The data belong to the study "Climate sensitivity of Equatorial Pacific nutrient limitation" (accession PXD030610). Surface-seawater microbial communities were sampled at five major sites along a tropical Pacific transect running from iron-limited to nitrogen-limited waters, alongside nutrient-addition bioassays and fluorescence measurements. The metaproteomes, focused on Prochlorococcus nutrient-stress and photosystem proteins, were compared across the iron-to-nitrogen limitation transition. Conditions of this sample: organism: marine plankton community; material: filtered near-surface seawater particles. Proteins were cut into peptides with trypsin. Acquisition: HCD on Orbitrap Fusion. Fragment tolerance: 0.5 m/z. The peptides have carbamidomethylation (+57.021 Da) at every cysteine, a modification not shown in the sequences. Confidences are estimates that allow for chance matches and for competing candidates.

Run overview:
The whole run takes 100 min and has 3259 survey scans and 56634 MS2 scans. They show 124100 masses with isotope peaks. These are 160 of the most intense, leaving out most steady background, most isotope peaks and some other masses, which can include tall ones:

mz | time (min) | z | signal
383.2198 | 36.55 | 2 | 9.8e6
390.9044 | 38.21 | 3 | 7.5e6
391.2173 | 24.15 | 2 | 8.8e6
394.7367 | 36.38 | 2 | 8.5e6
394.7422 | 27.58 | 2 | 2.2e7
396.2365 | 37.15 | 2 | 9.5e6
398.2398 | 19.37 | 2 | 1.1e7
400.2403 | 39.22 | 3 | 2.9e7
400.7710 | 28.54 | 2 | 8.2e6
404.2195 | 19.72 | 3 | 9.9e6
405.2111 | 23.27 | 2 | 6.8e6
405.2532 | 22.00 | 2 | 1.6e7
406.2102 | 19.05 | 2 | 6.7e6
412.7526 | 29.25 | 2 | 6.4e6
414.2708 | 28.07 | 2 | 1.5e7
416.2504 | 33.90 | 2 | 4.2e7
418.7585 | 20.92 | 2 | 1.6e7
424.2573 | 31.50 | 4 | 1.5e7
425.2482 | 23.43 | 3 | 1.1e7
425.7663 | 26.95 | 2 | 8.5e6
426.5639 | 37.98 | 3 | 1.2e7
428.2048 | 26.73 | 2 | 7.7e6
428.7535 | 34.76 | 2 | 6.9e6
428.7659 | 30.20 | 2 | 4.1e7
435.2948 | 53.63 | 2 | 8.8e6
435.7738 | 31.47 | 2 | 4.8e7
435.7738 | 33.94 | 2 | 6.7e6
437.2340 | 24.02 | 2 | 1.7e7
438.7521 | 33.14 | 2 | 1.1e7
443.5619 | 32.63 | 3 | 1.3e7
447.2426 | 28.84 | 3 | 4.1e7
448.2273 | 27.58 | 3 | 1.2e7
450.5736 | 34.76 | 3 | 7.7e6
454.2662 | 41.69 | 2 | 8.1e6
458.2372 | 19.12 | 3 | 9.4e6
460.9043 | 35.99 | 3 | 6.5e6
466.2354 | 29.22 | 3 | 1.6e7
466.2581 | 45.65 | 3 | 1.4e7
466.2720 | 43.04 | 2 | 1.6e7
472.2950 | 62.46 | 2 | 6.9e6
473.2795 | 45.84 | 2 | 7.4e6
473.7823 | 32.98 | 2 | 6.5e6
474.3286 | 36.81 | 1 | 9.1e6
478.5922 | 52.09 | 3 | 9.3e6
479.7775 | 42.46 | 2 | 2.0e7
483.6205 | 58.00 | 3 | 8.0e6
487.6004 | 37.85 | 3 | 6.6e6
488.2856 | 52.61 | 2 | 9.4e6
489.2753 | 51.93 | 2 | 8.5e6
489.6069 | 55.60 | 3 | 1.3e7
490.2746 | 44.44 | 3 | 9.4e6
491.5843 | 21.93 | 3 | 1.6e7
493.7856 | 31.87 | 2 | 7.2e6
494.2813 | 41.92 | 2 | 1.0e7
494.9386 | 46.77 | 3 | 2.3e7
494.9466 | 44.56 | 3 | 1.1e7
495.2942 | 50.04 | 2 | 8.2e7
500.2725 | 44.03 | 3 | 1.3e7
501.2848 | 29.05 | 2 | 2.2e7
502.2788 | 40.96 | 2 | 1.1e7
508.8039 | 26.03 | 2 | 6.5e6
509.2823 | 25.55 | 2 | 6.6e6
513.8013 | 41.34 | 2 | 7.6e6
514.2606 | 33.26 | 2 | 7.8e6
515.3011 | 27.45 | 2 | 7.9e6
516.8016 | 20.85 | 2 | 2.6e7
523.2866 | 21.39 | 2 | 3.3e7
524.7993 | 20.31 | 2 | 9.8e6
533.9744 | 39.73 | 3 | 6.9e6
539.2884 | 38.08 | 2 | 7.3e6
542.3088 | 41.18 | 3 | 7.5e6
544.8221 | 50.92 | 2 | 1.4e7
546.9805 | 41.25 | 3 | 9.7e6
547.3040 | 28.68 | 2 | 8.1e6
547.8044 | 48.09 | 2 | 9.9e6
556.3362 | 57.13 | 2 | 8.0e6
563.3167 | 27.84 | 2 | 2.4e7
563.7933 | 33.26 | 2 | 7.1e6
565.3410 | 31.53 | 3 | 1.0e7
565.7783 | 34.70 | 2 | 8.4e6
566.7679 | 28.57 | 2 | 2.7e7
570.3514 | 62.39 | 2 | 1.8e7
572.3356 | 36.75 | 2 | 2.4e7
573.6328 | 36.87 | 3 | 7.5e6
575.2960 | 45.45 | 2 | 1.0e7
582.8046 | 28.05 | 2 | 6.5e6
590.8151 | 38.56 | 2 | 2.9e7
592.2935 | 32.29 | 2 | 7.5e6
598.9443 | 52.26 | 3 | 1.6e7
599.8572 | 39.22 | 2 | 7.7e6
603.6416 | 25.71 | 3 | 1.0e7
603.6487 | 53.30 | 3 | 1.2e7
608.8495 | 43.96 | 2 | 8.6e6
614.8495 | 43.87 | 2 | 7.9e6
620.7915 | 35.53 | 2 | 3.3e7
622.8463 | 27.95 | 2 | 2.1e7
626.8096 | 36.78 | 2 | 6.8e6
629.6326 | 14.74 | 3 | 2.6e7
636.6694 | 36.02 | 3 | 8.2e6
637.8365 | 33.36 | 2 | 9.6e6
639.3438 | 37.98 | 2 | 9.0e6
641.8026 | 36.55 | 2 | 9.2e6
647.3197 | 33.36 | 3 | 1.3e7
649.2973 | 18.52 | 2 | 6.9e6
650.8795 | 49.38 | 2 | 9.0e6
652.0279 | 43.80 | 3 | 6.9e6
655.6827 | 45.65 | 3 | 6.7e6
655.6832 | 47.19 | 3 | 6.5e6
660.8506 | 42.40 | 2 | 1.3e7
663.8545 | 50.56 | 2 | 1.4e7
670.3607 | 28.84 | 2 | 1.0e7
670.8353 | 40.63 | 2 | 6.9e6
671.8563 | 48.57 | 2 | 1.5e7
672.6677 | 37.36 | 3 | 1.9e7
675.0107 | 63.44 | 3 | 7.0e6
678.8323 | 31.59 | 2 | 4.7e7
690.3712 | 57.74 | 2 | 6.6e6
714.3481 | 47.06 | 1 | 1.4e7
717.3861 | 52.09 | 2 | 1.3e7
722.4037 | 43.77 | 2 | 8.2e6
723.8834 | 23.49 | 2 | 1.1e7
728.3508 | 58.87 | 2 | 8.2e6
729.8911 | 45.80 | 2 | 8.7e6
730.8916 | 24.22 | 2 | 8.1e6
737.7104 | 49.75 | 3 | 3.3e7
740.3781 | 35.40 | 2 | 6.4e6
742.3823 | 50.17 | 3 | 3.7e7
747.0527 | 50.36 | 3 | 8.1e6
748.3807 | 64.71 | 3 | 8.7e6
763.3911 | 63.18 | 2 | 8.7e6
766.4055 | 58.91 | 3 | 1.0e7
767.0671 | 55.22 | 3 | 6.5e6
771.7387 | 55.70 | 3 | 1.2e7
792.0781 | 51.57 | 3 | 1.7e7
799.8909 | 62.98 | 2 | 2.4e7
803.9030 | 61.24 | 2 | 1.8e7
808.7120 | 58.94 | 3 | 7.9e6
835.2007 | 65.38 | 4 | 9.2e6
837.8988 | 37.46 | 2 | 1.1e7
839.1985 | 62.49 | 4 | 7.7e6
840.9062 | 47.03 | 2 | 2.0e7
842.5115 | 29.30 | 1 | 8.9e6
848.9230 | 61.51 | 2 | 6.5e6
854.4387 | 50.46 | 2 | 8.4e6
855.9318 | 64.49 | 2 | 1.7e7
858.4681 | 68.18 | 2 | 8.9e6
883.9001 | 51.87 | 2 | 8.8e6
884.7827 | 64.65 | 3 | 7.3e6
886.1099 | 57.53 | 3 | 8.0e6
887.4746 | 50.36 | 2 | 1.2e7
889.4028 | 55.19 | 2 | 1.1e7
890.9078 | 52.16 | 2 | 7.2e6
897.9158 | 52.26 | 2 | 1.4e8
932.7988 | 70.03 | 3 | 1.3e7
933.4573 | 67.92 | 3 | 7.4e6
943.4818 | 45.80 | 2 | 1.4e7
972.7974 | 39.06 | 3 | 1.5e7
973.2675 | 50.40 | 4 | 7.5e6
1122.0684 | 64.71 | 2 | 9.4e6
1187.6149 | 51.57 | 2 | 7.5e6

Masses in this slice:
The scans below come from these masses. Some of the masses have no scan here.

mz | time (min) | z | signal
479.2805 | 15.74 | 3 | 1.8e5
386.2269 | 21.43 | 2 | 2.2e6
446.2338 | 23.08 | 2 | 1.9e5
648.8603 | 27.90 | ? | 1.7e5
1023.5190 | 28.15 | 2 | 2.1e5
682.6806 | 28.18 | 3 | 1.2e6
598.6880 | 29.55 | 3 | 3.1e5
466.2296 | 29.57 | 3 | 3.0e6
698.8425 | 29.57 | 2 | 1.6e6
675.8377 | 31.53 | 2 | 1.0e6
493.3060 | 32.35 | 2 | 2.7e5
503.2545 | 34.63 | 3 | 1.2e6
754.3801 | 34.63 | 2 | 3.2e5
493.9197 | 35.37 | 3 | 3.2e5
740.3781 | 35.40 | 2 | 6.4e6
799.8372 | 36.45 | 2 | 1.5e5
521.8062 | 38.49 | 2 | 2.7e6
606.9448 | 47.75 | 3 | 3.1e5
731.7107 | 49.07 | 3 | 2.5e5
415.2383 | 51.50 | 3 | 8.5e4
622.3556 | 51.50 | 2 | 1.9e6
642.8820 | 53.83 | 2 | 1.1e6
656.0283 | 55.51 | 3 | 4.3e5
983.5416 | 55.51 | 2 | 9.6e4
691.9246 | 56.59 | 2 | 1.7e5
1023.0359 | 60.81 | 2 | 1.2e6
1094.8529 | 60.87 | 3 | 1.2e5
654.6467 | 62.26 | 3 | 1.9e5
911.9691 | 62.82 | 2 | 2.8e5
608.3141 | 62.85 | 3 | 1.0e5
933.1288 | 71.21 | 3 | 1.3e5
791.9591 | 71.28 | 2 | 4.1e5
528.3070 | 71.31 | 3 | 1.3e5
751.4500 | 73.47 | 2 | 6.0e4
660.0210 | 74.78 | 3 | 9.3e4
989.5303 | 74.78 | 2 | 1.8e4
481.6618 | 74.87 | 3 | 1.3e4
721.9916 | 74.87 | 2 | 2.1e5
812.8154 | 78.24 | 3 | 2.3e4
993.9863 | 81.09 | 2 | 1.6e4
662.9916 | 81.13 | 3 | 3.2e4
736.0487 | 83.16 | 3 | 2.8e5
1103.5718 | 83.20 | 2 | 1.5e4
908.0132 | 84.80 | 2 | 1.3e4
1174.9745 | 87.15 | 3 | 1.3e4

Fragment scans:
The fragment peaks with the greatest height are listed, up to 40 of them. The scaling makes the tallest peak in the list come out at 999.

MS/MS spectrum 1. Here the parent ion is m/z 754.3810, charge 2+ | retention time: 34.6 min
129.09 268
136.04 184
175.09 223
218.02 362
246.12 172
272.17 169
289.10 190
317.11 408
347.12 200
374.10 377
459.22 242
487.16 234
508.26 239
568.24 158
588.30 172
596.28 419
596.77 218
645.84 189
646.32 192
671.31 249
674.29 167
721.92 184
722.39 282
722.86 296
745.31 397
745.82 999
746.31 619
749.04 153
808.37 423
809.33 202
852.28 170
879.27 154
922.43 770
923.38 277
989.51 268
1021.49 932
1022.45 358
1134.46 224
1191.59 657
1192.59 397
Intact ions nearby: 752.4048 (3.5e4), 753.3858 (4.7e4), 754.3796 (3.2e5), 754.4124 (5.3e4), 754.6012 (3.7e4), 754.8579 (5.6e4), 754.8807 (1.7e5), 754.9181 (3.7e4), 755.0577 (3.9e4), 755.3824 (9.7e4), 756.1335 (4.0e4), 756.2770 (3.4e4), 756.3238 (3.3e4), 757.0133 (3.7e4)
What each peak is: {"175.09": "y1", "246.12": "y2", "508.26": "y4", "671.31": "y5", "808.37": "y6", "922.43": "y7", "1021.49": "y8", "1134.46": "y9", "1191.59": "y10", "596.28": "y10^2+", "646.32": "y11^2+", "674.29": "y12^2+", "218.02": "b2", "317.11": "b3", "374.10": "b4", "487.16": "b5", "568.24": "b6-H2O", "289.10": "a3", "459.22": "a5", "745.82": "prec-H2O^2+", "746.31": "prec-NH3^2+", "136.04": "immonium Y", "809.33": "y6 13C", "923.38": "y7 13C", "1022.45": "y8 13C", "1192.59": "y10 13C"}
Top candidate: CGVGIVNHYYVAR 99%

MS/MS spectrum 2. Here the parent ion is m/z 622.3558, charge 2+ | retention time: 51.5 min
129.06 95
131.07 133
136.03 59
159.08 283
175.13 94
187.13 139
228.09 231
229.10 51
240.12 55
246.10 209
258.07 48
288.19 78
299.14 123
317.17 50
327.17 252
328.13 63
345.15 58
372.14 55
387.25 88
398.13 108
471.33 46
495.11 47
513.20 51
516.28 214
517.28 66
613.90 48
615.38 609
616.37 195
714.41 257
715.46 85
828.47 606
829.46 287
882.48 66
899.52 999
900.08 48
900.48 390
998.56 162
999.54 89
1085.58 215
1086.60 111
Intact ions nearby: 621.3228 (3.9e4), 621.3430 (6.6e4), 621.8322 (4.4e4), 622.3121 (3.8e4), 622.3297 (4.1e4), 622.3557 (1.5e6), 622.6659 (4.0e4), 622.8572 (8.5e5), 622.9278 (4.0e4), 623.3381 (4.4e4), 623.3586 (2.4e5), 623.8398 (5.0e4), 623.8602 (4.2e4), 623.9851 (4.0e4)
What each peak is: {"175.13": "y1", "288.19": "y2", "387.25": "y3", "516.28": "y4", "615.38": "y5", "714.41": "y6", "828.47": "y7", "899.52": "y8", "998.56": "y9", "1085.58": "y10", "159.08": "b2", "246.10": "b3", "345.15": "b4", "882.48": "y8-NH3", "228.09": "b3-H2O", "327.17": "b4-H2O", "398.13": "b5-H2O", "513.20": "b6-NH3", "131.07": "a2", "317.17": "a4", "517.28": "y4 13C", "616.37": "y5 13C", "715.46": "y6 13C", "829.46": "y7 13C", "999.54": "y9 13C", "1086.60": "y10 13C"}
Top candidate: SASVANVVEVLR 99%

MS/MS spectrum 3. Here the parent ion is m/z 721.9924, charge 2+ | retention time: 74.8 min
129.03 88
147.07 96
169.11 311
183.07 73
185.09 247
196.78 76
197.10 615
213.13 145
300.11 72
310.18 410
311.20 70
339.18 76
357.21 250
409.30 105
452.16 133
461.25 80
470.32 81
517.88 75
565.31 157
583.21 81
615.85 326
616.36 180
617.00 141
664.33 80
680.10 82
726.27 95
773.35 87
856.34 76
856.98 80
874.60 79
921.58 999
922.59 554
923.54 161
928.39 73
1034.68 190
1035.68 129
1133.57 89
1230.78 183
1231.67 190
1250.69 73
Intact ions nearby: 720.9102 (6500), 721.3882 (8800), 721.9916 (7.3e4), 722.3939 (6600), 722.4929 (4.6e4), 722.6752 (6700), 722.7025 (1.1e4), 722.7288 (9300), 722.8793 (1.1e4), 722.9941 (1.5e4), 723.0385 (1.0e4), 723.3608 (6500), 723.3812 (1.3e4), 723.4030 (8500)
What each peak is: {"147.07": "y1", "357.21": "y3", "470.32": "y4", "583.21": "y5", "921.58": "y8", "461.25": "y8^2+", "1034.68": "y9", "517.88": "y9^2+", "1230.78": "y11", "615.85": "y11^2+", "213.13": "b2", "310.18": "b3", "409.30": "b4", "129.03": "y1-H2O", "339.18": "y3-H2O", "565.31": "y5-H2O", "185.09": "a2", "922.59": "y8 13C", "1035.68": "y9 13C"}
Top candidate: VLPVIPQLILPIK 99%

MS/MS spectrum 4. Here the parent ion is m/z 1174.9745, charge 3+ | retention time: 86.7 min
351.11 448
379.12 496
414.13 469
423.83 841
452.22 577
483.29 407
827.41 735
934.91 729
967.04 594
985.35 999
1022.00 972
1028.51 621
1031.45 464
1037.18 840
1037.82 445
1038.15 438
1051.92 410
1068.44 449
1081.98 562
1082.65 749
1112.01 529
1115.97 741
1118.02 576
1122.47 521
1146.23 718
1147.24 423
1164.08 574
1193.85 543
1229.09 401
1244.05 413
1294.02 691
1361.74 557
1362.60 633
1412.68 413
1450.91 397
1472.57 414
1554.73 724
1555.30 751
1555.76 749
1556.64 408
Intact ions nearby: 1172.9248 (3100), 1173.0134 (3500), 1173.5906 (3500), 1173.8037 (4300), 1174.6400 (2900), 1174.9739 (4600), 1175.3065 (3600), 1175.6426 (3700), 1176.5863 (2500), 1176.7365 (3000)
What each peak is: no assignments
Top candidate: no peptide assigned

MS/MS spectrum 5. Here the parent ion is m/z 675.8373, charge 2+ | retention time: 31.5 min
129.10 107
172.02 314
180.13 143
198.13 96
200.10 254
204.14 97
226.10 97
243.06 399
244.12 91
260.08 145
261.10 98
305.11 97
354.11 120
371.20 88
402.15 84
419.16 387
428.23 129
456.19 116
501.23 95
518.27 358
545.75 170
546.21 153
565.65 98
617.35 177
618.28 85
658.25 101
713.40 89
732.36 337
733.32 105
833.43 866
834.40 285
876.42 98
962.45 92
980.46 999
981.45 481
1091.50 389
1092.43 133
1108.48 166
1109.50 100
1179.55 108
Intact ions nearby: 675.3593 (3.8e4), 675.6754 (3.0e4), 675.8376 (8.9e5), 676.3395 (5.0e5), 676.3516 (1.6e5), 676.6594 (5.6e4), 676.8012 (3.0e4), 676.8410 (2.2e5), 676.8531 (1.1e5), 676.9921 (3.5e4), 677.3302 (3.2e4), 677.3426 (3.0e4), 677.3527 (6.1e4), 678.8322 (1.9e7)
What each peak is: {"204.14": "y2", "305.11": "y3", "419.16": "y4", "518.27": "y5", "617.35": "y6", "732.36": "y7", "833.43": "y8", "980.46": "y9", "1108.48": "y10", "1179.55": "y11", "172.02": "b2", "243.06": "b3", "371.20": "b4", "129.10": "y1-H2O", "402.15": "y4-NH3", "962.45": "y9-H2O", "1091.50": "y10-NH3", "545.75": "y10-H2O^2+", "226.10": "b3-NH3", "354.11": "b4-NH3", "501.23": "b5-NH3 or y5-NH3", "618.28": "y6 13C", "733.32": "y7 13C", "834.40": "y8 13C", "981.45": "y9 13C", "1092.43": "y10-NH3 13C", "1109.50": "y10 13C"}
Top candidate: GNAQFTDVVNTGK 99%

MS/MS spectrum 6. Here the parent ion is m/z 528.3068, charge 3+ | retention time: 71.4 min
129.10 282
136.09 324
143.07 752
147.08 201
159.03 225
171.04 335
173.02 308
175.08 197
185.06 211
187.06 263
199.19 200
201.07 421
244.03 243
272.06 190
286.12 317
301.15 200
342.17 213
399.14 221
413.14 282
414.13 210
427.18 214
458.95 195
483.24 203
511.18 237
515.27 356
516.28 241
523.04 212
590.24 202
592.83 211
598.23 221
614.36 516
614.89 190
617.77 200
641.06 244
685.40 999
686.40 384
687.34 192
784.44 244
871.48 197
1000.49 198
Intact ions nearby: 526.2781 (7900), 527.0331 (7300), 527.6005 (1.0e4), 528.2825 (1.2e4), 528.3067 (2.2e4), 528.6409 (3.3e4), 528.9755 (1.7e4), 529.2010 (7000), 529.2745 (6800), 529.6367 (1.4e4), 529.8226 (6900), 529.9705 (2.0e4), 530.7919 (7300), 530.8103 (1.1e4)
What each peak is: {"147.08": "y1", "244.03": "y2", "301.15": "y3", "515.27": "y5", "614.36": "y6", "685.40": "y7", "784.44": "y8", "871.48": "y9", "1000.49": "y10", "592.83": "y12^2+", "171.04": "b2", "286.12": "b3", "399.14": "b4", "129.10": "y1-H2O", "427.18": "y9-H2O^2+", "143.07": "a2", "686.40": "y7 13C"}
Top candidate: GIDILAESVAVTLGPK 99%

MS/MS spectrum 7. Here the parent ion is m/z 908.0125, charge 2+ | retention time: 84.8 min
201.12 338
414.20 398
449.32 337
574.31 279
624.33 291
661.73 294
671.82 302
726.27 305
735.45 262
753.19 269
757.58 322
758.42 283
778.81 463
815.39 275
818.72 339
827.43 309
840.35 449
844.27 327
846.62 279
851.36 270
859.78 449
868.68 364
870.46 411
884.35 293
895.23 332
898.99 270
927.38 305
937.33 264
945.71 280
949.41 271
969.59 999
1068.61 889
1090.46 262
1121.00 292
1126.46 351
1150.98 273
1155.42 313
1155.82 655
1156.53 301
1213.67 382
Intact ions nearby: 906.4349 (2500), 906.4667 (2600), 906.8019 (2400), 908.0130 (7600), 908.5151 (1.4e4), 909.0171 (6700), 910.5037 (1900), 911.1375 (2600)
What each peak is: {"757.58": "y7", "870.46": "y8", "969.59": "y9", "1068.61": "y10", "1155.82": "y11", "927.38": "b10-H2O", "201.12": "a2", "898.99": "prec-H2O^2+"}
Top candidate: EVGDGTTSVVIIAAELLK 40%; else EVGDGTTSVVILAAELLK 40%
I/L variants: identical fragment masses.

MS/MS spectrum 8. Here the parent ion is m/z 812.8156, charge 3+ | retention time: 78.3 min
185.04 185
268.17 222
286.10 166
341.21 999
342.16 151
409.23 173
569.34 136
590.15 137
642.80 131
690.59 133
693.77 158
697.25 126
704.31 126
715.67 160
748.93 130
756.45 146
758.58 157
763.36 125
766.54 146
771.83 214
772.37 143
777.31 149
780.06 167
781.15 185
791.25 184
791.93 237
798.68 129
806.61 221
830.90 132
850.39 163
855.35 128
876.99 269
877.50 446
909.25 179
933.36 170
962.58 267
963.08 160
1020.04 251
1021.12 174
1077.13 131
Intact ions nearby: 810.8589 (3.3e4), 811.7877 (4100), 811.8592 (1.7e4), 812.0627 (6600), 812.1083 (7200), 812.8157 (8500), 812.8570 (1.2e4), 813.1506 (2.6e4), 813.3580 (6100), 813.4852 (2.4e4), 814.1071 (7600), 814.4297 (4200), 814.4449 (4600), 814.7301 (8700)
What each peak is: {"1020.04": "y16^2+", "185.04": "b2", "286.10": "b3", "569.34": "b6", "268.17": "b3-H2O", "850.39": "b8-H2O"}
Top candidate: SPTLGLWLQSRWELLLVRLR 35%

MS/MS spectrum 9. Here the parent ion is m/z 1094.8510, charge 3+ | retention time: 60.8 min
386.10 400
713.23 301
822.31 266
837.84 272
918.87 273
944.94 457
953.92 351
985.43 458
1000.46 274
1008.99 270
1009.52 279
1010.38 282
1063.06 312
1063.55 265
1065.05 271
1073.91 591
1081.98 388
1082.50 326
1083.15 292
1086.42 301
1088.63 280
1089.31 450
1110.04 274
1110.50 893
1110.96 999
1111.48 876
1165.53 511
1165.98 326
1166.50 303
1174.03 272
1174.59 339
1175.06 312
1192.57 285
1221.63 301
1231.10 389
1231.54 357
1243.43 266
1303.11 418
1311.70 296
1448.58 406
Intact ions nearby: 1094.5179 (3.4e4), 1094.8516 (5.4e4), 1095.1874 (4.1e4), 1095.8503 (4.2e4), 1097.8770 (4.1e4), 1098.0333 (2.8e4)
What each peak is: no assignments
Top candidate: unknown

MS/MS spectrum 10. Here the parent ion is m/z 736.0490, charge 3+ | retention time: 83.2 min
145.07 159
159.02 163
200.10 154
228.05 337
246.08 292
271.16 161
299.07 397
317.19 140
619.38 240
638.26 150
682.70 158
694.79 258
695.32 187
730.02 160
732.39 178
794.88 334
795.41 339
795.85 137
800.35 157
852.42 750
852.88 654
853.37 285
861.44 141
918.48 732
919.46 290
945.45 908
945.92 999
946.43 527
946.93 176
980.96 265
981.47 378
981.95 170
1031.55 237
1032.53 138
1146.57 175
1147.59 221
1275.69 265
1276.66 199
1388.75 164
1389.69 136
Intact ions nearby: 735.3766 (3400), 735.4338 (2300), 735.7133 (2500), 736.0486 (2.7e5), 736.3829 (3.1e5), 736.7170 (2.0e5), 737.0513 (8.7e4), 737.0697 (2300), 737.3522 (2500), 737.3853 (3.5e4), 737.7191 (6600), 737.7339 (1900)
What each peak is: {"619.38": "y6", "732.39": "y7", "861.44": "y8", "918.48": "y9", "1146.57": "y11", "1275.69": "y12", "638.26": "y12^2+", "1388.75": "y13", "694.79": "y13^2+", "795.41": "y15^2+", "852.42": "y16^2+", "945.92": "y17^2+", "981.47": "y18^2+", "145.07": "b2", "246.08": "b3", "317.19": "b4", "228.05": "b3-H2O", "299.07": "b4-H2O", "800.35": "b8-H2O", "1031.55": "y10 or y19^2+", "730.02": "prec-H2O^3+", "159.02": "immonium W", "919.46": "y9 13C", "1276.66": "y12 13C", "1389.69": "y13 13C"}
Top candidate: SGTAWDSILEDIGELSLSGKK 99%

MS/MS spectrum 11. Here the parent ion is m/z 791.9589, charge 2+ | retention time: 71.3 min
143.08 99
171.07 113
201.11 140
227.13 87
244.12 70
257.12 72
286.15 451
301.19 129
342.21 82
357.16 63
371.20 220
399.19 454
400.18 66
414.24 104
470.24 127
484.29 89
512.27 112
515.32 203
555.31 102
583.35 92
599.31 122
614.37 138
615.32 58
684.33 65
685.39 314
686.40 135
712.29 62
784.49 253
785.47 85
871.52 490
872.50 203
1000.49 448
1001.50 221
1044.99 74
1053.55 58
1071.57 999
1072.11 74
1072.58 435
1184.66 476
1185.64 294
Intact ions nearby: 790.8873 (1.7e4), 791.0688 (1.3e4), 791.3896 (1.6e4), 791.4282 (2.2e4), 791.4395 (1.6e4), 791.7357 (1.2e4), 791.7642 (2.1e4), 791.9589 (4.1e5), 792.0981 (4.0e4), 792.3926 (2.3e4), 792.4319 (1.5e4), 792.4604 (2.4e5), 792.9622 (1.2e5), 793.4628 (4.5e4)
Same neutral mass as scan 6, in a different charge state and at about the same time. The peaks in common include that scan's y2, y3, y5, y6, y7, y8, y9 and y10.
What each peak is: {"244.12": "y2", "301.19": "y3", "414.24": "y4", "515.32": "y5", "614.37": "y6", "685.39": "y7", "784.49": "y8", "871.52": "y9", "1000.49": "y10", "1071.57": "y11", "1184.66": "y12", "171.07": "b2", "286.15": "b3", "399.19": "b4", "512.27": "b5", "583.35": "b6", "712.29": "b7", "227.13": "y2-NH3", "1053.55": "y11-H2O", "143.08": "a2", "371.20": "a4", "484.29": "a5", "555.31": "a6", "684.33": "a7", "400.18": "b4 13C", "615.32": "y6 13C", "686.40": "y7 13C", "785.47": "y8 13C", "872.50": "y9 13C", "1001.50": "y10 13C", "1185.64": "y12 13C"}
Top candidate: GIDILAESVAVTLGPK 99%

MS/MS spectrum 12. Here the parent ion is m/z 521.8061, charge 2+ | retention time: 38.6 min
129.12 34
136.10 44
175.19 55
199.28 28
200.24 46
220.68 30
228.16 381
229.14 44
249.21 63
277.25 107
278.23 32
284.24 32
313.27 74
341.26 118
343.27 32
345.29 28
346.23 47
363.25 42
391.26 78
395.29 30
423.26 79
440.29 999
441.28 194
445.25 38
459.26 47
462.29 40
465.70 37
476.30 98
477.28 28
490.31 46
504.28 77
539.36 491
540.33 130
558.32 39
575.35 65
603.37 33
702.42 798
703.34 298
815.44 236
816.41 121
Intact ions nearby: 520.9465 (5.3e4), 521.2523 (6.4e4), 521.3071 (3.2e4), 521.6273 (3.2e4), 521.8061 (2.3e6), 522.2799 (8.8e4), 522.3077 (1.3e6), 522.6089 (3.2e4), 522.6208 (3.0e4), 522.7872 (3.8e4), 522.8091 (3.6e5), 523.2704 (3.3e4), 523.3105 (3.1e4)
What each peak is: {"175.19": "y1", "343.27": "y3", "440.29": "y4", "539.36": "y5", "702.42": "y6", "815.44": "y7", "228.16": "b3", "341.26": "b4", "504.28": "b5", "603.37": "b6", "423.26": "y4-NH3", "200.24": "a3", "313.27": "a4", "476.30": "a5", "575.35": "a6", "136.10": "immonium Y", "441.28": "y4 13C", "540.33": "y5 13C", "703.34": "y6 13C", "816.41": "y7 13C"}
Top candidate: GGLLYVPPAR 99%

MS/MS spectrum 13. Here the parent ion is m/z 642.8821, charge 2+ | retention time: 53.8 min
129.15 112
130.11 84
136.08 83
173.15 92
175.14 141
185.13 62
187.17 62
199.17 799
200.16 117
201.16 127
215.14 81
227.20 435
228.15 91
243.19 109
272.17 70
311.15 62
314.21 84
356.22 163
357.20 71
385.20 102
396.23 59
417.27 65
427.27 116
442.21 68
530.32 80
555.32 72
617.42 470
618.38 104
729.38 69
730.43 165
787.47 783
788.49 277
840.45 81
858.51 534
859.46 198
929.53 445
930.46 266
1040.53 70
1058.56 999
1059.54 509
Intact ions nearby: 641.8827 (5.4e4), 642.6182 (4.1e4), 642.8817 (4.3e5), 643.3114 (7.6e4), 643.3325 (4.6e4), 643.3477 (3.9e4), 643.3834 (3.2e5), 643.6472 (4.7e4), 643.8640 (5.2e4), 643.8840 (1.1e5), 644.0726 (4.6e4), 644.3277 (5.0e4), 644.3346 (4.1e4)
What each peak is: {"175.14": "y1", "417.27": "y3", "530.32": "y4", "617.42": "y5", "730.43": "y6", "787.47": "y7", "858.51": "y8", "929.53": "y9", "1058.56": "y10", "227.20": "b2", "356.22": "b3", "427.27": "b4", "555.32": "b6", "385.20": "y7-H2O^2+", "840.45": "y8-H2O", "1040.53": "y10-H2O", "199.17": "a2", "618.38": "y5 13C", "788.49": "y7 13C", "859.46": "y8 13C", "930.46": "y9 13C", "1059.54": "y10 13C"}
Top candidate: LIEAAGISLIER 99%

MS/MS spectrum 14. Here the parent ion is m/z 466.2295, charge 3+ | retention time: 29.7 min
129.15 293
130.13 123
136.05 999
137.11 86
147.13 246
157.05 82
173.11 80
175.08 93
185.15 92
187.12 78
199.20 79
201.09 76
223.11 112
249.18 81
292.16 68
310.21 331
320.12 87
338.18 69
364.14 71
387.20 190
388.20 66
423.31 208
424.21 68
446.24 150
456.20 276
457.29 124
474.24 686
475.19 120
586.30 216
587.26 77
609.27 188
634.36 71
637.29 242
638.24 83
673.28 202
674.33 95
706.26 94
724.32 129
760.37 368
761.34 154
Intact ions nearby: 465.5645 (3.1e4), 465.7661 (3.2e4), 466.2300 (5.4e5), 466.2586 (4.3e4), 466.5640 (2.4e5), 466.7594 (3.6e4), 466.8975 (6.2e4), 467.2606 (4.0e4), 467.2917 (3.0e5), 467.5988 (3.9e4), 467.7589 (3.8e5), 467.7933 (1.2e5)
What each peak is: {"147.13": "y1", "310.21": "y2", "423.31": "y3", "586.30": "y4", "673.28": "y5", "760.37": "y6", "387.20": "b3", "474.24": "b4", "637.29": "b5", "724.32": "b6", "292.16": "y2-H2O", "456.20": "b4-H2O", "446.24": "a4", "129.15": "a1 or y1-H2O", "136.05": "immonium Y", "388.20": "b3 13C", "424.21": "y3 13C", "475.19": "b4 13C", "587.26": "y4 13C", "638.24": "b5 13C", "674.33": "y5 13C", "761.34": "y6 13C"}
Top candidate: RTESYSSYIYK 99%

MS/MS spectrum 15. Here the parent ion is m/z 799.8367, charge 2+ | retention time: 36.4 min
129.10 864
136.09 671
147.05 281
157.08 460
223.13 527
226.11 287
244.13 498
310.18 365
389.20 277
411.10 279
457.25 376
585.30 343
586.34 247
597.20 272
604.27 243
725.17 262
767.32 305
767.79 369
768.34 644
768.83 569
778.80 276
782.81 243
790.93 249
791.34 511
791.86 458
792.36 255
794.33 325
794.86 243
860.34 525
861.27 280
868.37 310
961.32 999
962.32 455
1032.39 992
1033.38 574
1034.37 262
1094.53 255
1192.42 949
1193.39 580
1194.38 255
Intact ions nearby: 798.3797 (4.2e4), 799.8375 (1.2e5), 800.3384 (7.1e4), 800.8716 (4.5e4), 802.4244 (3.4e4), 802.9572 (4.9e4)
What each peak is: {"147.05": "y1", "310.18": "y2", "457.25": "y3", "585.30": "y5", "860.34": "y7", "961.32": "y8", "1032.39": "y9", "1192.42": "y10", "597.20": "y10^2+", "157.08": "b2", "244.13": "b3", "226.11": "b3-H2O", "389.20": "b4-H2O", "129.10": "a2", "790.93": "prec-H2O^2+", "136.09": "immonium Y", "861.27": "y7 13C", "962.32": "y8 13C", "1033.38": "y9 13C", "1193.39": "y10 13C"}
Top candidate: GVSYCATCDGAFYK 99%

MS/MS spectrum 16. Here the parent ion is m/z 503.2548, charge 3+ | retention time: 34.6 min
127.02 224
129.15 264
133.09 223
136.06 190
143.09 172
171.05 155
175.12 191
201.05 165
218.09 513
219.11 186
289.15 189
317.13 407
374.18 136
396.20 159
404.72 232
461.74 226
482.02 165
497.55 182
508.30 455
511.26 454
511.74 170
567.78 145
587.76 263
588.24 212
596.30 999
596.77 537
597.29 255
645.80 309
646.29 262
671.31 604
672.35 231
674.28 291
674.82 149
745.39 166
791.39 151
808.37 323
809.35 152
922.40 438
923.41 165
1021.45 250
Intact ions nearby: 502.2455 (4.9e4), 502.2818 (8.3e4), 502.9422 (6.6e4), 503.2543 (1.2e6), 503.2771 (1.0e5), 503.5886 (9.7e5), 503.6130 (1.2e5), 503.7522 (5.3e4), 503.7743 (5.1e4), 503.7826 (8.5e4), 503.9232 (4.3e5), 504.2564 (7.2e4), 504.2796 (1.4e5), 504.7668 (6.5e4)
Same neutral mass as scan 1, in a different charge state and at about the same time. Shared peaks include that scan's y1, y4, y5, y6, y7, y8, y10^2+ and y12^2+.
What each peak is: {"175.12": "y1", "508.30": "y4", "671.31": "y5", "808.37": "y6", "404.72": "y6^2+", "922.40": "y7", "461.74": "y7^2+", "1021.45": "y8", "511.26": "y8^2+", "567.78": "y9^2+", "596.30": "y10^2+", "645.80": "y11^2+", "674.28": "y12^2+", "218.09": "b2", "317.13": "b3", "374.18": "b4", "791.39": "y6-NH3", "133.09": "a1", "289.15": "a3", "497.55": "prec-H2O^3+", "136.06": "immonium Y", "672.35": "y5 13C", "809.35": "y6 13C", "923.41": "y7 13C"}
Top candidate: CGVGIVNHYYVAR 99%

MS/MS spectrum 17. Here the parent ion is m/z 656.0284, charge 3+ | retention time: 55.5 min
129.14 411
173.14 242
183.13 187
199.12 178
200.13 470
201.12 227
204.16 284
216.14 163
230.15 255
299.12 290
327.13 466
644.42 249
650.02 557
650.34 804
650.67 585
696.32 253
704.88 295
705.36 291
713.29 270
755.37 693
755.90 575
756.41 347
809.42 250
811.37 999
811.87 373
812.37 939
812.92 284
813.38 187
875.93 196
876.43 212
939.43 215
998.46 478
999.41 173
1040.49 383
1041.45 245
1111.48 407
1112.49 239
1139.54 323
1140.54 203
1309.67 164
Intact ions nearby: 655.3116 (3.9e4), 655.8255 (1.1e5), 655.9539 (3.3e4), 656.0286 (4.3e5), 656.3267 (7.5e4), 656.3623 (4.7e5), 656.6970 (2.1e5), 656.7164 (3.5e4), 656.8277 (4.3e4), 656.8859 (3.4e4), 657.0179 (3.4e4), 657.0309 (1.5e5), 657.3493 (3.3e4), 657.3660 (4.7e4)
What each peak is: {"204.16": "y2", "811.37": "y7", "939.43": "y8", "1040.49": "y9", "1139.54": "y10", "1309.67": "y12", "704.88": "y13^2+", "755.37": "y14^2+", "811.87": "y15^2+", "876.43": "y17^2+", "216.14": "b2", "129.14": "y1-H2O", "199.12": "b2-NH3", "327.13": "b4-NH3", "809.42": "b9-H2O", "696.32": "b8-H2O or y6-H2O", "650.34": "prec-H2O^3+", "1041.45": "y9 13C", "1140.54": "y10 13C"}
Top candidate: QSGALTVGIVTKPFSFEGK 99%

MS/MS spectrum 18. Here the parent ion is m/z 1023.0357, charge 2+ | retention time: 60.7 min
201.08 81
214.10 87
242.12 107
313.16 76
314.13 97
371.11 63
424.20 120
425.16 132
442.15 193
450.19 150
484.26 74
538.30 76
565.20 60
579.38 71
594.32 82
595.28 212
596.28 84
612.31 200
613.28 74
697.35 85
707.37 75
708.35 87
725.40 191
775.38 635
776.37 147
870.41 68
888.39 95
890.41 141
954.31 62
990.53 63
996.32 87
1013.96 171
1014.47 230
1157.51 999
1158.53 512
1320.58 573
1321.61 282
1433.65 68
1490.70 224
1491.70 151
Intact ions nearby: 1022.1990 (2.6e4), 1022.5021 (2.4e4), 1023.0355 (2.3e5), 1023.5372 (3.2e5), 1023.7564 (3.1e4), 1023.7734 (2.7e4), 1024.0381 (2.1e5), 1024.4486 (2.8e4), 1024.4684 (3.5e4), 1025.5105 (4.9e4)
What each peak is: {"450.19": "y4", "565.20": "y5", "775.38": "y7", "890.41": "y8", "1157.51": "y11", "579.38": "y11^2+", "1320.58": "y12", "1433.65": "y13", "1490.70": "y14", "242.12": "b2", "313.16": "b3", "442.15": "b4", "612.31": "b6", "725.40": "b7", "888.39": "b8", "424.20": "b4-H2O", "425.16": "b4-NH3", "538.30": "b5-NH3", "594.32": "b6-H2O", "595.28": "b6-NH3", "707.37": "b7-H2O", "708.35": "b7-NH3", "870.41": "b8-H2O", "214.10": "a2", "697.35": "a7", "1013.96": "prec-H2O^2+", "596.28": "b6-NH3 13C", "613.28": "b6 13C", "776.37": "y7 13C", "1158.53": "y11 13C", "1321.61": "y12 13C", "1491.70": "y14 13C"}
Top candidate: QIAELGIYPAVDPLDSTSR 60%; else QIAEIGIYPAVDPLDSTSR 40%
I/L variants: identical fragment masses.

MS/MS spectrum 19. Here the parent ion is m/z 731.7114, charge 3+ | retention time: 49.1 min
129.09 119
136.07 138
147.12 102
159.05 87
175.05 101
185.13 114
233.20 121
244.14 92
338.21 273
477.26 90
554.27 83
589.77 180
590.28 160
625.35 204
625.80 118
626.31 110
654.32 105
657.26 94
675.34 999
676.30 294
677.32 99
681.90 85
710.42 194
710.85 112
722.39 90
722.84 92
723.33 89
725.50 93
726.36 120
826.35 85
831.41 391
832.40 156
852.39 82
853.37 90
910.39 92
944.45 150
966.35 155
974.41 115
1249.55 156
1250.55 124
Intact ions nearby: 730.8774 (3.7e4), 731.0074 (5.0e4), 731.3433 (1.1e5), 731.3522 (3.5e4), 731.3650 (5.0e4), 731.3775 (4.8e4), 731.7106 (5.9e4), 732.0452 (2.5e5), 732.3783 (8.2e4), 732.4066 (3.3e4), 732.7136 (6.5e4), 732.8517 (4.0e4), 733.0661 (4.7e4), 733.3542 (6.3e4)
What each peak is: {"175.05": "y1", "477.26": "y5", "675.34": "y7", "338.21": "y7^2+", "831.41": "y9", "554.27": "b9^2+", "589.77": "b10^2+", "681.90": "b12^2+", "710.42": "b13^2+", "966.35": "b19^2+", "244.14": "y2-H2O", "657.26": "y7-H2O", "826.35": "b7-NH3", "625.35": "y13^2+ or b11^2+", "944.45": "b8 or y10", "1249.55": "b11 or y13", "136.07": "immonium Y", "676.30": "y7 13C", "832.40": "y9 13C"}
Top candidate: CLNGLRETYAALGVPTGSASR 99%

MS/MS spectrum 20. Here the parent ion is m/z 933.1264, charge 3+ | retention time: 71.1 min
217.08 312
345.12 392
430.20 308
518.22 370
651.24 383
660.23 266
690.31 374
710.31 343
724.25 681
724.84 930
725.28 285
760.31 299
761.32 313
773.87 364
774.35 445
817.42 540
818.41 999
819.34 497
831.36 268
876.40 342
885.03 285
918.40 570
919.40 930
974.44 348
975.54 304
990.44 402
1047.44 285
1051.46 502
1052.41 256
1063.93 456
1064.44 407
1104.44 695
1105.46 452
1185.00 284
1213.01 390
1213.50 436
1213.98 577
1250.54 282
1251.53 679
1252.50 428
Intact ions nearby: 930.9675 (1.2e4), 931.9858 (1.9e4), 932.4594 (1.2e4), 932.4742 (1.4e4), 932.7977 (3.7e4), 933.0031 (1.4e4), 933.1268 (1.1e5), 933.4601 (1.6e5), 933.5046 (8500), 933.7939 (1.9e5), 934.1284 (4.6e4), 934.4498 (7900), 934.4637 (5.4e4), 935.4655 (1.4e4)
What each peak is: {"518.22": "y4", "690.31": "y6", "761.32": "y7", "919.40": "y9", "1047.44": "y10", "1104.44": "y11", "1251.53": "y12", "1063.93": "y19^2+", "1185.00": "y21^2+", "1213.50": "y22^2+", "430.20": "b5", "974.44": "b9", "724.84": "b13^2+", "774.35": "b14^2+", "876.40": "b16^2+", "818.41": "b8 or y8", "990.44": "y18^2+ or b18^2+", "1105.46": "y11 13C", "1252.50": "y12 13C"}
Top candidate: AGPFGQLFRPDNFVFGQTGAGN(+0.98)NWAK 85%

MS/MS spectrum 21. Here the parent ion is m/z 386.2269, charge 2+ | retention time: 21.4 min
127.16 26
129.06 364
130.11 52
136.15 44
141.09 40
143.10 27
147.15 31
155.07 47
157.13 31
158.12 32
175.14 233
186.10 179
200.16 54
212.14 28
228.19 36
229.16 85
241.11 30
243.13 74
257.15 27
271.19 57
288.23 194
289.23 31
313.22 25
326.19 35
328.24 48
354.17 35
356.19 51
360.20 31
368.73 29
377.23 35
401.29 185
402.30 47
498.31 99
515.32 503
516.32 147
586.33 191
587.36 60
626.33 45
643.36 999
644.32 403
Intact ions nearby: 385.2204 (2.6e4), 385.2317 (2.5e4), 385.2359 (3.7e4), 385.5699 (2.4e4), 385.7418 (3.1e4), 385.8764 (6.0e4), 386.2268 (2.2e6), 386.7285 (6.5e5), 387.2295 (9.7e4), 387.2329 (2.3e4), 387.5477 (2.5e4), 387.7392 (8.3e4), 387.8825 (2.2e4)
What each peak is: {"175.14": "y1", "288.23": "y2", "401.29": "y3", "515.32": "y4", "586.33": "y5", "643.36": "y6", "129.06": "b2", "186.10": "b3", "257.15": "b4", "157.13": "y1-H2O", "271.19": "y2-NH3", "498.31": "y4-NH3", "626.33": "y6-NH3", "354.17": "b5-NH3", "229.16": "a4", "377.23": "prec-H2O^2+", "402.30": "y3 13C", "516.32": "y4 13C", "587.36": "y5 13C", "644.32": "y6 13C"}
Top candidate: GAGANILR 95%

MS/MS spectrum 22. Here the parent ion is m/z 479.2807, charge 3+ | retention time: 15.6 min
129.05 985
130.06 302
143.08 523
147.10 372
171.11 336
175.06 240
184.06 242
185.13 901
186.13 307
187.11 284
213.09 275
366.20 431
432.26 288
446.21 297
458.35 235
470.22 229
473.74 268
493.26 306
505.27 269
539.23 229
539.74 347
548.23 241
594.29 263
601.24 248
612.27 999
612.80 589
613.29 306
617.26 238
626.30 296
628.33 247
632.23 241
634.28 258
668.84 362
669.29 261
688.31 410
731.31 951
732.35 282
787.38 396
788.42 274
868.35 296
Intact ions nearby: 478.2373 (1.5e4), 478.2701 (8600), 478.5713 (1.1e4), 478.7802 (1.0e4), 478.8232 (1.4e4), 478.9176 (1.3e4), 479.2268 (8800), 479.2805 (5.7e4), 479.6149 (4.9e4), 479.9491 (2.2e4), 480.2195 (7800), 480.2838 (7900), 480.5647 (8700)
What each peak is: no assignments
Top candidate: unidentified

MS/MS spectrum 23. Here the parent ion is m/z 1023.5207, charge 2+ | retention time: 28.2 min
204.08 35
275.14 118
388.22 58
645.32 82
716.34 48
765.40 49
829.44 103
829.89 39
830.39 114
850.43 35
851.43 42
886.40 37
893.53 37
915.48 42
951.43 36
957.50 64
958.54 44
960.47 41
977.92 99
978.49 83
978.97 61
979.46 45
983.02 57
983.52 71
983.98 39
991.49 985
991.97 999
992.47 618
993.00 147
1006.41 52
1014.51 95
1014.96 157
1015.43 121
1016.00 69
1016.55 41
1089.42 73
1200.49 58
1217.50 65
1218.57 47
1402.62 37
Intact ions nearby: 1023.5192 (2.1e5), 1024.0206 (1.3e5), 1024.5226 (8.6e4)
What each peak is: {"275.14": "y3", "388.22": "y4", "1089.42": "y11", "1217.50": "y12", "645.32": "b5", "716.34": "b6", "829.44": "b7", "957.50": "b8", "829.89": "b15^2+", "886.40": "b16^2+", "830.39": "y8-NH3", "1200.49": "y12-NH3", "958.54": "b8 13C", "1218.57": "y12 13C"}
Top candidate: M(+15.99)RELVAIQGGQCGNQIGAK 90%

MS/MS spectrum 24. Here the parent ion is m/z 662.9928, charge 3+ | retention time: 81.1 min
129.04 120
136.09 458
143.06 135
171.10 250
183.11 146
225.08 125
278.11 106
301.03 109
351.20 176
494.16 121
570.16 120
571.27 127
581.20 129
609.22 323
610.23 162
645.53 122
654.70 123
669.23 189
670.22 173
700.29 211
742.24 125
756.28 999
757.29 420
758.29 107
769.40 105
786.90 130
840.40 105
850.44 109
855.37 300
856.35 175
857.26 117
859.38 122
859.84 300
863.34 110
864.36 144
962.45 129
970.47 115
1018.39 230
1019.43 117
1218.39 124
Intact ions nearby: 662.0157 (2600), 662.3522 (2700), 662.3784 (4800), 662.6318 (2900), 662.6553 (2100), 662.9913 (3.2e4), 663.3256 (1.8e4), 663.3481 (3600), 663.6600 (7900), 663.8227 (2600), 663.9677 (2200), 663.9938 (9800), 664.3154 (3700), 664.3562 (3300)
What each peak is: {"278.11": "y2", "183.11": "y3^2+", "494.16": "y4", "609.22": "y5", "756.28": "y6", "855.37": "y7", "1018.39": "y8", "1218.39": "y10", "859.84": "y15^2+", "171.10": "b2", "769.40": "b8", "840.40": "b9", "129.04": "y1-H2O", "850.44": "y15-H2O^2+", "143.06": "a2", "136.09": "immonium Y", "610.23": "y5 13C", "757.29": "y6 13C", "856.35": "y7 13C", "1019.43": "y8 13C"}
Top candidate: VAVPLGTMAEYVFDESMK 99%

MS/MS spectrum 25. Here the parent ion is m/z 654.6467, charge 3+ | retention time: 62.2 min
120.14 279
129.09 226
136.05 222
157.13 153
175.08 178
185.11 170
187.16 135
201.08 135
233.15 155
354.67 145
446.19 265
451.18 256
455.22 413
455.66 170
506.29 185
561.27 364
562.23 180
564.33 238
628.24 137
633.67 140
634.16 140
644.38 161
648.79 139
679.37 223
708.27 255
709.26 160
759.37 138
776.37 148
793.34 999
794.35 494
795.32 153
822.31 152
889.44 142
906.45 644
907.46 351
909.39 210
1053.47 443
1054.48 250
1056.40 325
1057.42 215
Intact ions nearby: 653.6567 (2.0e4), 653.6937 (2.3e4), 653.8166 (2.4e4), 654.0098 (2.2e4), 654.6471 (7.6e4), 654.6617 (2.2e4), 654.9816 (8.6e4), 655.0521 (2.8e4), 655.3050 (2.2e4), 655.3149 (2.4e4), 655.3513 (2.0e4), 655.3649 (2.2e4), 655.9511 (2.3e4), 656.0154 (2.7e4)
What each peak is: {"175.08": "y1", "451.18": "y3", "564.33": "y4", "679.37": "y5", "793.34": "y6", "906.45": "y7", "1053.47": "y8", "628.24": "y10^2+", "561.27": "b5", "708.27": "b6", "354.67": "b6^2+", "822.31": "b7", "909.39": "b8", "455.22": "b8^2+", "1056.40": "b9", "157.13": "y1-H2O", "776.37": "y6-NH3", "889.44": "y7-NH3", "446.19": "b8-H2O^2+", "129.09": "a1", "648.79": "prec-H2O^3+", "120.14": "immonium F", "562.23": "b5 13C", "794.35": "y6 13C", "907.46": "y7 13C", "1054.48": "y8 13C", "1057.42": "b9 13C"}
Top candidate: RGM(+15.99)SIM(+15.99)NSFINDIFER 99%

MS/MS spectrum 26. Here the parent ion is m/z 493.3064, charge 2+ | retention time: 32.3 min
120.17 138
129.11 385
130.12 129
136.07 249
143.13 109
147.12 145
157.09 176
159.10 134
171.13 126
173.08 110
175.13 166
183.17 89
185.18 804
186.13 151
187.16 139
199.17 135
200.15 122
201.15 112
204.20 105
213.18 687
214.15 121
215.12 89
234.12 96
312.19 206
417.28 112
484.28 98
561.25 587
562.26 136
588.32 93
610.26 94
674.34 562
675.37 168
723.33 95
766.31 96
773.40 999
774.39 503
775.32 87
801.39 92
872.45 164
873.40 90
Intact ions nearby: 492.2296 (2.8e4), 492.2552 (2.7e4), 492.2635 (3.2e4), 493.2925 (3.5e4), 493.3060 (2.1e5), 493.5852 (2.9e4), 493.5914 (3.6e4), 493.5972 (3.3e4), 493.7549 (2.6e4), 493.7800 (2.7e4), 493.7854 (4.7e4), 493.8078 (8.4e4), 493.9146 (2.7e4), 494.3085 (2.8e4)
What each peak is: {"147.12": "y1", "204.20": "y2", "417.28": "y5", "561.25": "y7", "674.34": "y8", "773.40": "y9", "872.45": "y10", "213.18": "b2", "312.19": "b3", "129.11": "y1-H2O", "185.18": "a2", "484.28": "prec-H2O^2+", "562.26": "y7 13C", "675.37": "y8 13C", "774.39": "y9 13C", "873.40": "y10 13C"}
Top candidate: LVVLGSGGVGK 30%; else IVVLGSGGVGK 30%; else LVVIGSGGVGK 30%
I/L variants: identical fragment masses.

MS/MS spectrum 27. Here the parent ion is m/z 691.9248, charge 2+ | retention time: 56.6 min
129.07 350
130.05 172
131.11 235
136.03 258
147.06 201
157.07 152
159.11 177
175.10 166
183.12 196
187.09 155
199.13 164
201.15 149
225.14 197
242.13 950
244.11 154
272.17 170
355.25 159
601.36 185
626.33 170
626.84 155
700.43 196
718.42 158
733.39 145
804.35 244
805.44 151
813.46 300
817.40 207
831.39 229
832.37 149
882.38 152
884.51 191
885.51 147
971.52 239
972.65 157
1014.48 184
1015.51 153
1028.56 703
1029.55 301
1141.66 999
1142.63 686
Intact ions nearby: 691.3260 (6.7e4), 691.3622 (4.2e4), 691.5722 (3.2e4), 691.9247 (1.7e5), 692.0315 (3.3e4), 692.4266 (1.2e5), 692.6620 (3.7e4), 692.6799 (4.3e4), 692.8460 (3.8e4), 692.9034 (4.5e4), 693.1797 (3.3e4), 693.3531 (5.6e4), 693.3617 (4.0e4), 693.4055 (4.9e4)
What each peak is: no assignments
Top candidate: not identified

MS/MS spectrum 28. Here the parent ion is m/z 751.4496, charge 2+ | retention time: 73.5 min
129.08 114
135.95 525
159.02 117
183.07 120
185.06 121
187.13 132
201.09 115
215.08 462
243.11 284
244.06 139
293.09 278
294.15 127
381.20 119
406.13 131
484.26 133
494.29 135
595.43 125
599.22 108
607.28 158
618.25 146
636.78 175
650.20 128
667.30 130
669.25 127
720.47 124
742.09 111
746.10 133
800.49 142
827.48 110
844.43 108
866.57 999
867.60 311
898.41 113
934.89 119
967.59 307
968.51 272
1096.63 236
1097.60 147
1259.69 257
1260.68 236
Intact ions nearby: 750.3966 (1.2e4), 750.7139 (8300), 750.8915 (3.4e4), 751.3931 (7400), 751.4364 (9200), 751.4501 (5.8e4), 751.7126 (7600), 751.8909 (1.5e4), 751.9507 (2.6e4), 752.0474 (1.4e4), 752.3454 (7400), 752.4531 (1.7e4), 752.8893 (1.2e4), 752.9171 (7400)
What each peak is: {"866.57": "y8", "967.59": "y9", "484.26": "y9^2+", "1096.63": "y10", "1259.69": "y11", "243.11": "b2", "406.13": "b3", "129.08": "y1-H2O", "618.25": "b5-H2O", "215.08": "a2", "135.95": "immonium Y", "867.60": "y8 13C", "1097.60": "y10 13C", "1260.68": "y11 13C"}
Top candidate: EIYETPGLLLLIK 90%

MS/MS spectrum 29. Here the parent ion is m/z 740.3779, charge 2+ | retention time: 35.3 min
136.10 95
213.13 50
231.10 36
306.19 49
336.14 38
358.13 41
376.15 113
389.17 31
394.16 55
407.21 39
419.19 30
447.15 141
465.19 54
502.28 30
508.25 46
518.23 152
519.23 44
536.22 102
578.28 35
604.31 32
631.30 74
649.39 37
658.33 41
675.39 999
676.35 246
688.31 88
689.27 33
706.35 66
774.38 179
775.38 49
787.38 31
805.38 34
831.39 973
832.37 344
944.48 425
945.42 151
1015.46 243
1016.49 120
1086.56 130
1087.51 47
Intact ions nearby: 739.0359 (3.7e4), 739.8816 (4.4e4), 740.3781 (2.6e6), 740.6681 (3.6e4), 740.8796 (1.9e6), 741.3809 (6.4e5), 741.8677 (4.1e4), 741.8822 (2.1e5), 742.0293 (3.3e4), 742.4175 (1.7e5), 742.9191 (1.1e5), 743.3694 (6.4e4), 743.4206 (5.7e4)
What each peak is: {"578.28": "y6", "675.39": "y7", "774.38": "y8", "831.39": "y9", "944.48": "y10", "1015.46": "y11", "1086.56": "y12", "231.10": "b2", "394.16": "b3", "465.19": "b4", "536.22": "b5", "649.39": "b6", "706.35": "b7", "805.38": "b8", "658.33": "y7-NH3", "407.21": "y9-H2O^2+", "213.13": "b2-H2O", "376.15": "b3-H2O", "447.15": "b4-H2O", "518.23": "b5-H2O", "631.30": "b6-H2O", "688.31": "b7-H2O", "787.38": "b8-H2O", "136.10": "immonium Y", "676.35": "y7 13C", "689.27": "b7-H2O 13C", "775.38": "y8 13C", "832.37": "y9 13C", "945.42": "y10 13C", "1016.49": "y11 13C", "1087.51": "y12 13C"}
Top candidate: ETYAALGVPTGSASR 99%

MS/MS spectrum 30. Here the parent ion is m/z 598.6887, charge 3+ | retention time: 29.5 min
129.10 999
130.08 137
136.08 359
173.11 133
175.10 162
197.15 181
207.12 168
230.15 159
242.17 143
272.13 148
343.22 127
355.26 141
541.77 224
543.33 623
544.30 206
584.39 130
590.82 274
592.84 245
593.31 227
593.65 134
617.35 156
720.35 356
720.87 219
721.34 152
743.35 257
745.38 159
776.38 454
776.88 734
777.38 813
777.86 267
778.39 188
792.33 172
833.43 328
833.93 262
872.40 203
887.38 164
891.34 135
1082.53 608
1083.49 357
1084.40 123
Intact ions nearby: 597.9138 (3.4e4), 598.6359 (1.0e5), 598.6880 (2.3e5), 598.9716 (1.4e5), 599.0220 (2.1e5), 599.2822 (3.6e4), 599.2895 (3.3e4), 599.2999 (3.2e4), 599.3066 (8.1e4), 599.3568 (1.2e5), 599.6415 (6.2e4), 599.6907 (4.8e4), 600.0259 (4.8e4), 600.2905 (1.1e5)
What each peak is: {"175.10": "y1", "543.33": "y5", "272.13": "y5^2+", "743.35": "y7", "872.40": "y8", "1082.53": "y10", "541.77": "y10^2+", "720.35": "y14^2+", "777.38": "y15^2+", "833.43": "y16^2+", "242.17": "b2", "355.26": "b3", "207.12": "b4^2+", "584.39": "b6", "617.35": "b12-H2O^2+", "745.38": "b15-NH3^2+ or b15-H2O^2+", "592.84": "prec-H2O^3+", "544.30": "y5 13C", "1083.49": "y10 13C"}
Top candidate: KLIGATKPLEAEPGTIR 99%

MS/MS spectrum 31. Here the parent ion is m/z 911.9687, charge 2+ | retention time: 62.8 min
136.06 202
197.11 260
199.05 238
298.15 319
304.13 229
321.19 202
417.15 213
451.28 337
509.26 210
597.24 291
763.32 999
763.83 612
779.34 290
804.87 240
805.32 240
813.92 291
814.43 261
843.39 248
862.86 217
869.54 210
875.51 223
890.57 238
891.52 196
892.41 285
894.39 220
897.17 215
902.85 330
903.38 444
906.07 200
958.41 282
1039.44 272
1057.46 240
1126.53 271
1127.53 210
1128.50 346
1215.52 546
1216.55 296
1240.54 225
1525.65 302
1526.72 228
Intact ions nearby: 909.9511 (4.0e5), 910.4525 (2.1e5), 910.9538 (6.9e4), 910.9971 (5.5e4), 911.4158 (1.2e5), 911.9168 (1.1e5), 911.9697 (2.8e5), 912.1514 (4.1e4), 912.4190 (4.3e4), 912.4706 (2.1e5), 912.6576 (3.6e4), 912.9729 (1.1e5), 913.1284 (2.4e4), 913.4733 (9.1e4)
What each peak is: {"321.19": "y3", "597.24": "y5", "843.39": "y7", "958.41": "y8", "1057.46": "y9", "1128.50": "y10", "1215.52": "y11", "1525.65": "y14", "763.32": "y14^2+", "813.92": "y15^2+", "862.86": "y16^2+", "197.11": "b2", "298.15": "b3", "509.26": "b5", "304.13": "y3-NH3", "1039.44": "y9-H2O", "804.87": "y15-H2O^2+", "903.38": "prec-H2O^2+", "1216.55": "y11 13C", "1526.72": "y14 13C"}
Top candidate: VPTPNVSAVDFVFESSK 99%

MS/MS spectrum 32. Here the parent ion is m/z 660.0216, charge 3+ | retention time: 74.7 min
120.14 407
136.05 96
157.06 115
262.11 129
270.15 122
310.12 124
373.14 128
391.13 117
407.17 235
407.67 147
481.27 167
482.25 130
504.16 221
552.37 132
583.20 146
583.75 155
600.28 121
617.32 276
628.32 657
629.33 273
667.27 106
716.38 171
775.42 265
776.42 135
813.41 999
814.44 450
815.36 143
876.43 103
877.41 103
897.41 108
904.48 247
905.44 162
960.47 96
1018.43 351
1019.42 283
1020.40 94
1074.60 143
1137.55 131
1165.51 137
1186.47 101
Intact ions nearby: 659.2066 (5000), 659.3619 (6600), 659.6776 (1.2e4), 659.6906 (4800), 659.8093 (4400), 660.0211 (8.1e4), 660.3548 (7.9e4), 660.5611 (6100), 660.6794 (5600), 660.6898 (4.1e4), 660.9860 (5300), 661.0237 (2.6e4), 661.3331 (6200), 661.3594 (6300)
What each peak is: {"262.11": "y2", "391.13": "y3", "504.16": "y4", "617.32": "y5", "716.38": "y6", "813.41": "y7", "407.17": "y7^2+", "960.47": "y8", "1074.60": "y9", "270.15": "b2", "136.05": "b2^2+", "481.27": "b4", "628.32": "b5", "775.42": "b6", "904.48": "b7", "1018.43": "b8", "1165.51": "b9", "583.75": "b9^2+", "373.14": "y3-H2O", "876.43": "a7", "600.28": "y5-NH3 or a5", "667.27": "y11-NH3^2+ or y11-H2O^2+", "120.14": "immonium F", "629.33": "b5 13C", "776.42": "b6 13C", "814.44": "y7 13C", "905.44": "b7 13C", "1019.42": "b8 13C"}
Top candidate: RIPNFFENFPVILEDK 99%

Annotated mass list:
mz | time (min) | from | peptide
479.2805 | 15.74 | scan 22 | unassigned
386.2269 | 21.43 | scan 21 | GAGANILR
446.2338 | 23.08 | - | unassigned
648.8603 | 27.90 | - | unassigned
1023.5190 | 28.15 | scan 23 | M(+15.99)RELVAIQGGQCGNQIGAK
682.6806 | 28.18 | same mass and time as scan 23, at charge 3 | M(+15.99)RELVAIQGGQCGNQIGAK
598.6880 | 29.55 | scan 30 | KLIGATKPLEAEPGTIR
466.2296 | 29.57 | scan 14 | RTESYSSYIYK
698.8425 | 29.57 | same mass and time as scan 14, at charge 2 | RTESYSSYIYK
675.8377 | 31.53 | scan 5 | GNAQFTDVVNTGK
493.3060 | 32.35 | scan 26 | LVVLGSGGVGK (I or L uncertain)
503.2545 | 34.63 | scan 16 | CGVGIVNHYYVAR
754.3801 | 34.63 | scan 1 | CGVGIVNHYYVAR
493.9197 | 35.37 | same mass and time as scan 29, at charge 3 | ETYAALGVPTGSASR
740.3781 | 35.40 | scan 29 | ETYAALGVPTGSASR
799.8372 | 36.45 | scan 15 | GVSYCATCDGAFYK
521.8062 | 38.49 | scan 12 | GGLLYVPPAR
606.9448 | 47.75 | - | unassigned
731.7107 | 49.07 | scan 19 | CLNGLRETYAALGVPTGSASR
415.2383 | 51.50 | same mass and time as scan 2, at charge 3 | SASVANVVEVLR
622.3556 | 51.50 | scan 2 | SASVANVVEVLR
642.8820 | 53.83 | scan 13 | LIEAAGISLIER
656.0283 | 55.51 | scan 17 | QSGALTVGIVTKPFSFEGK
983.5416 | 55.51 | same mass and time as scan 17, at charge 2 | QSGALTVGIVTKPFSFEGK
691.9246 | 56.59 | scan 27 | unassigned
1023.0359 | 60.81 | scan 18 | QIAELGIYPAVDPLDSTSR (I or L uncertain)
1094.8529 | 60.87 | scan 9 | unassigned
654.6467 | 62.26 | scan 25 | RGM(+15.99)SIM(+15.99)NSFINDIFER
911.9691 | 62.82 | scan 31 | VPTPNVSAVDFVFESSK
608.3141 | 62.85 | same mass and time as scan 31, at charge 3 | VPTPNVSAVDFVFESSK
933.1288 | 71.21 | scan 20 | AGPFGQLFRPDNFVFGQTGAGN(+0.98)NWAK
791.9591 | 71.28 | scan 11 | GIDILAESVAVTLGPK
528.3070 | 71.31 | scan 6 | GIDILAESVAVTLGPK
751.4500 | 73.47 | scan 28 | EIYETPGLLLLIK
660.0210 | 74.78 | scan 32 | RIPNFFENFPVILEDK
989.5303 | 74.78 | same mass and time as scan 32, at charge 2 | RIPNFFENFPVILEDK
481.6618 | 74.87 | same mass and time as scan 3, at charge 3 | VLPVIPQLILPIK
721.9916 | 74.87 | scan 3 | VLPVIPQLILPIK
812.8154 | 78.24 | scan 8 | SPTLGLWLQSRWELLLVRLR (only a guess)
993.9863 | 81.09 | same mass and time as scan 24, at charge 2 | VAVPLGTMAEYVFDESMK
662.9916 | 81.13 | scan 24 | VAVPLGTMAEYVFDESMK
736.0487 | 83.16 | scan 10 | SGTAWDSILEDIGELSLSGKK
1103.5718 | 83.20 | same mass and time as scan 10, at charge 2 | SGTAWDSILEDIGELSLSGKK
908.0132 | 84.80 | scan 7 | EVGDGTTSVVIIAAELLK (I or L uncertain)
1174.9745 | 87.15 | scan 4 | unassigned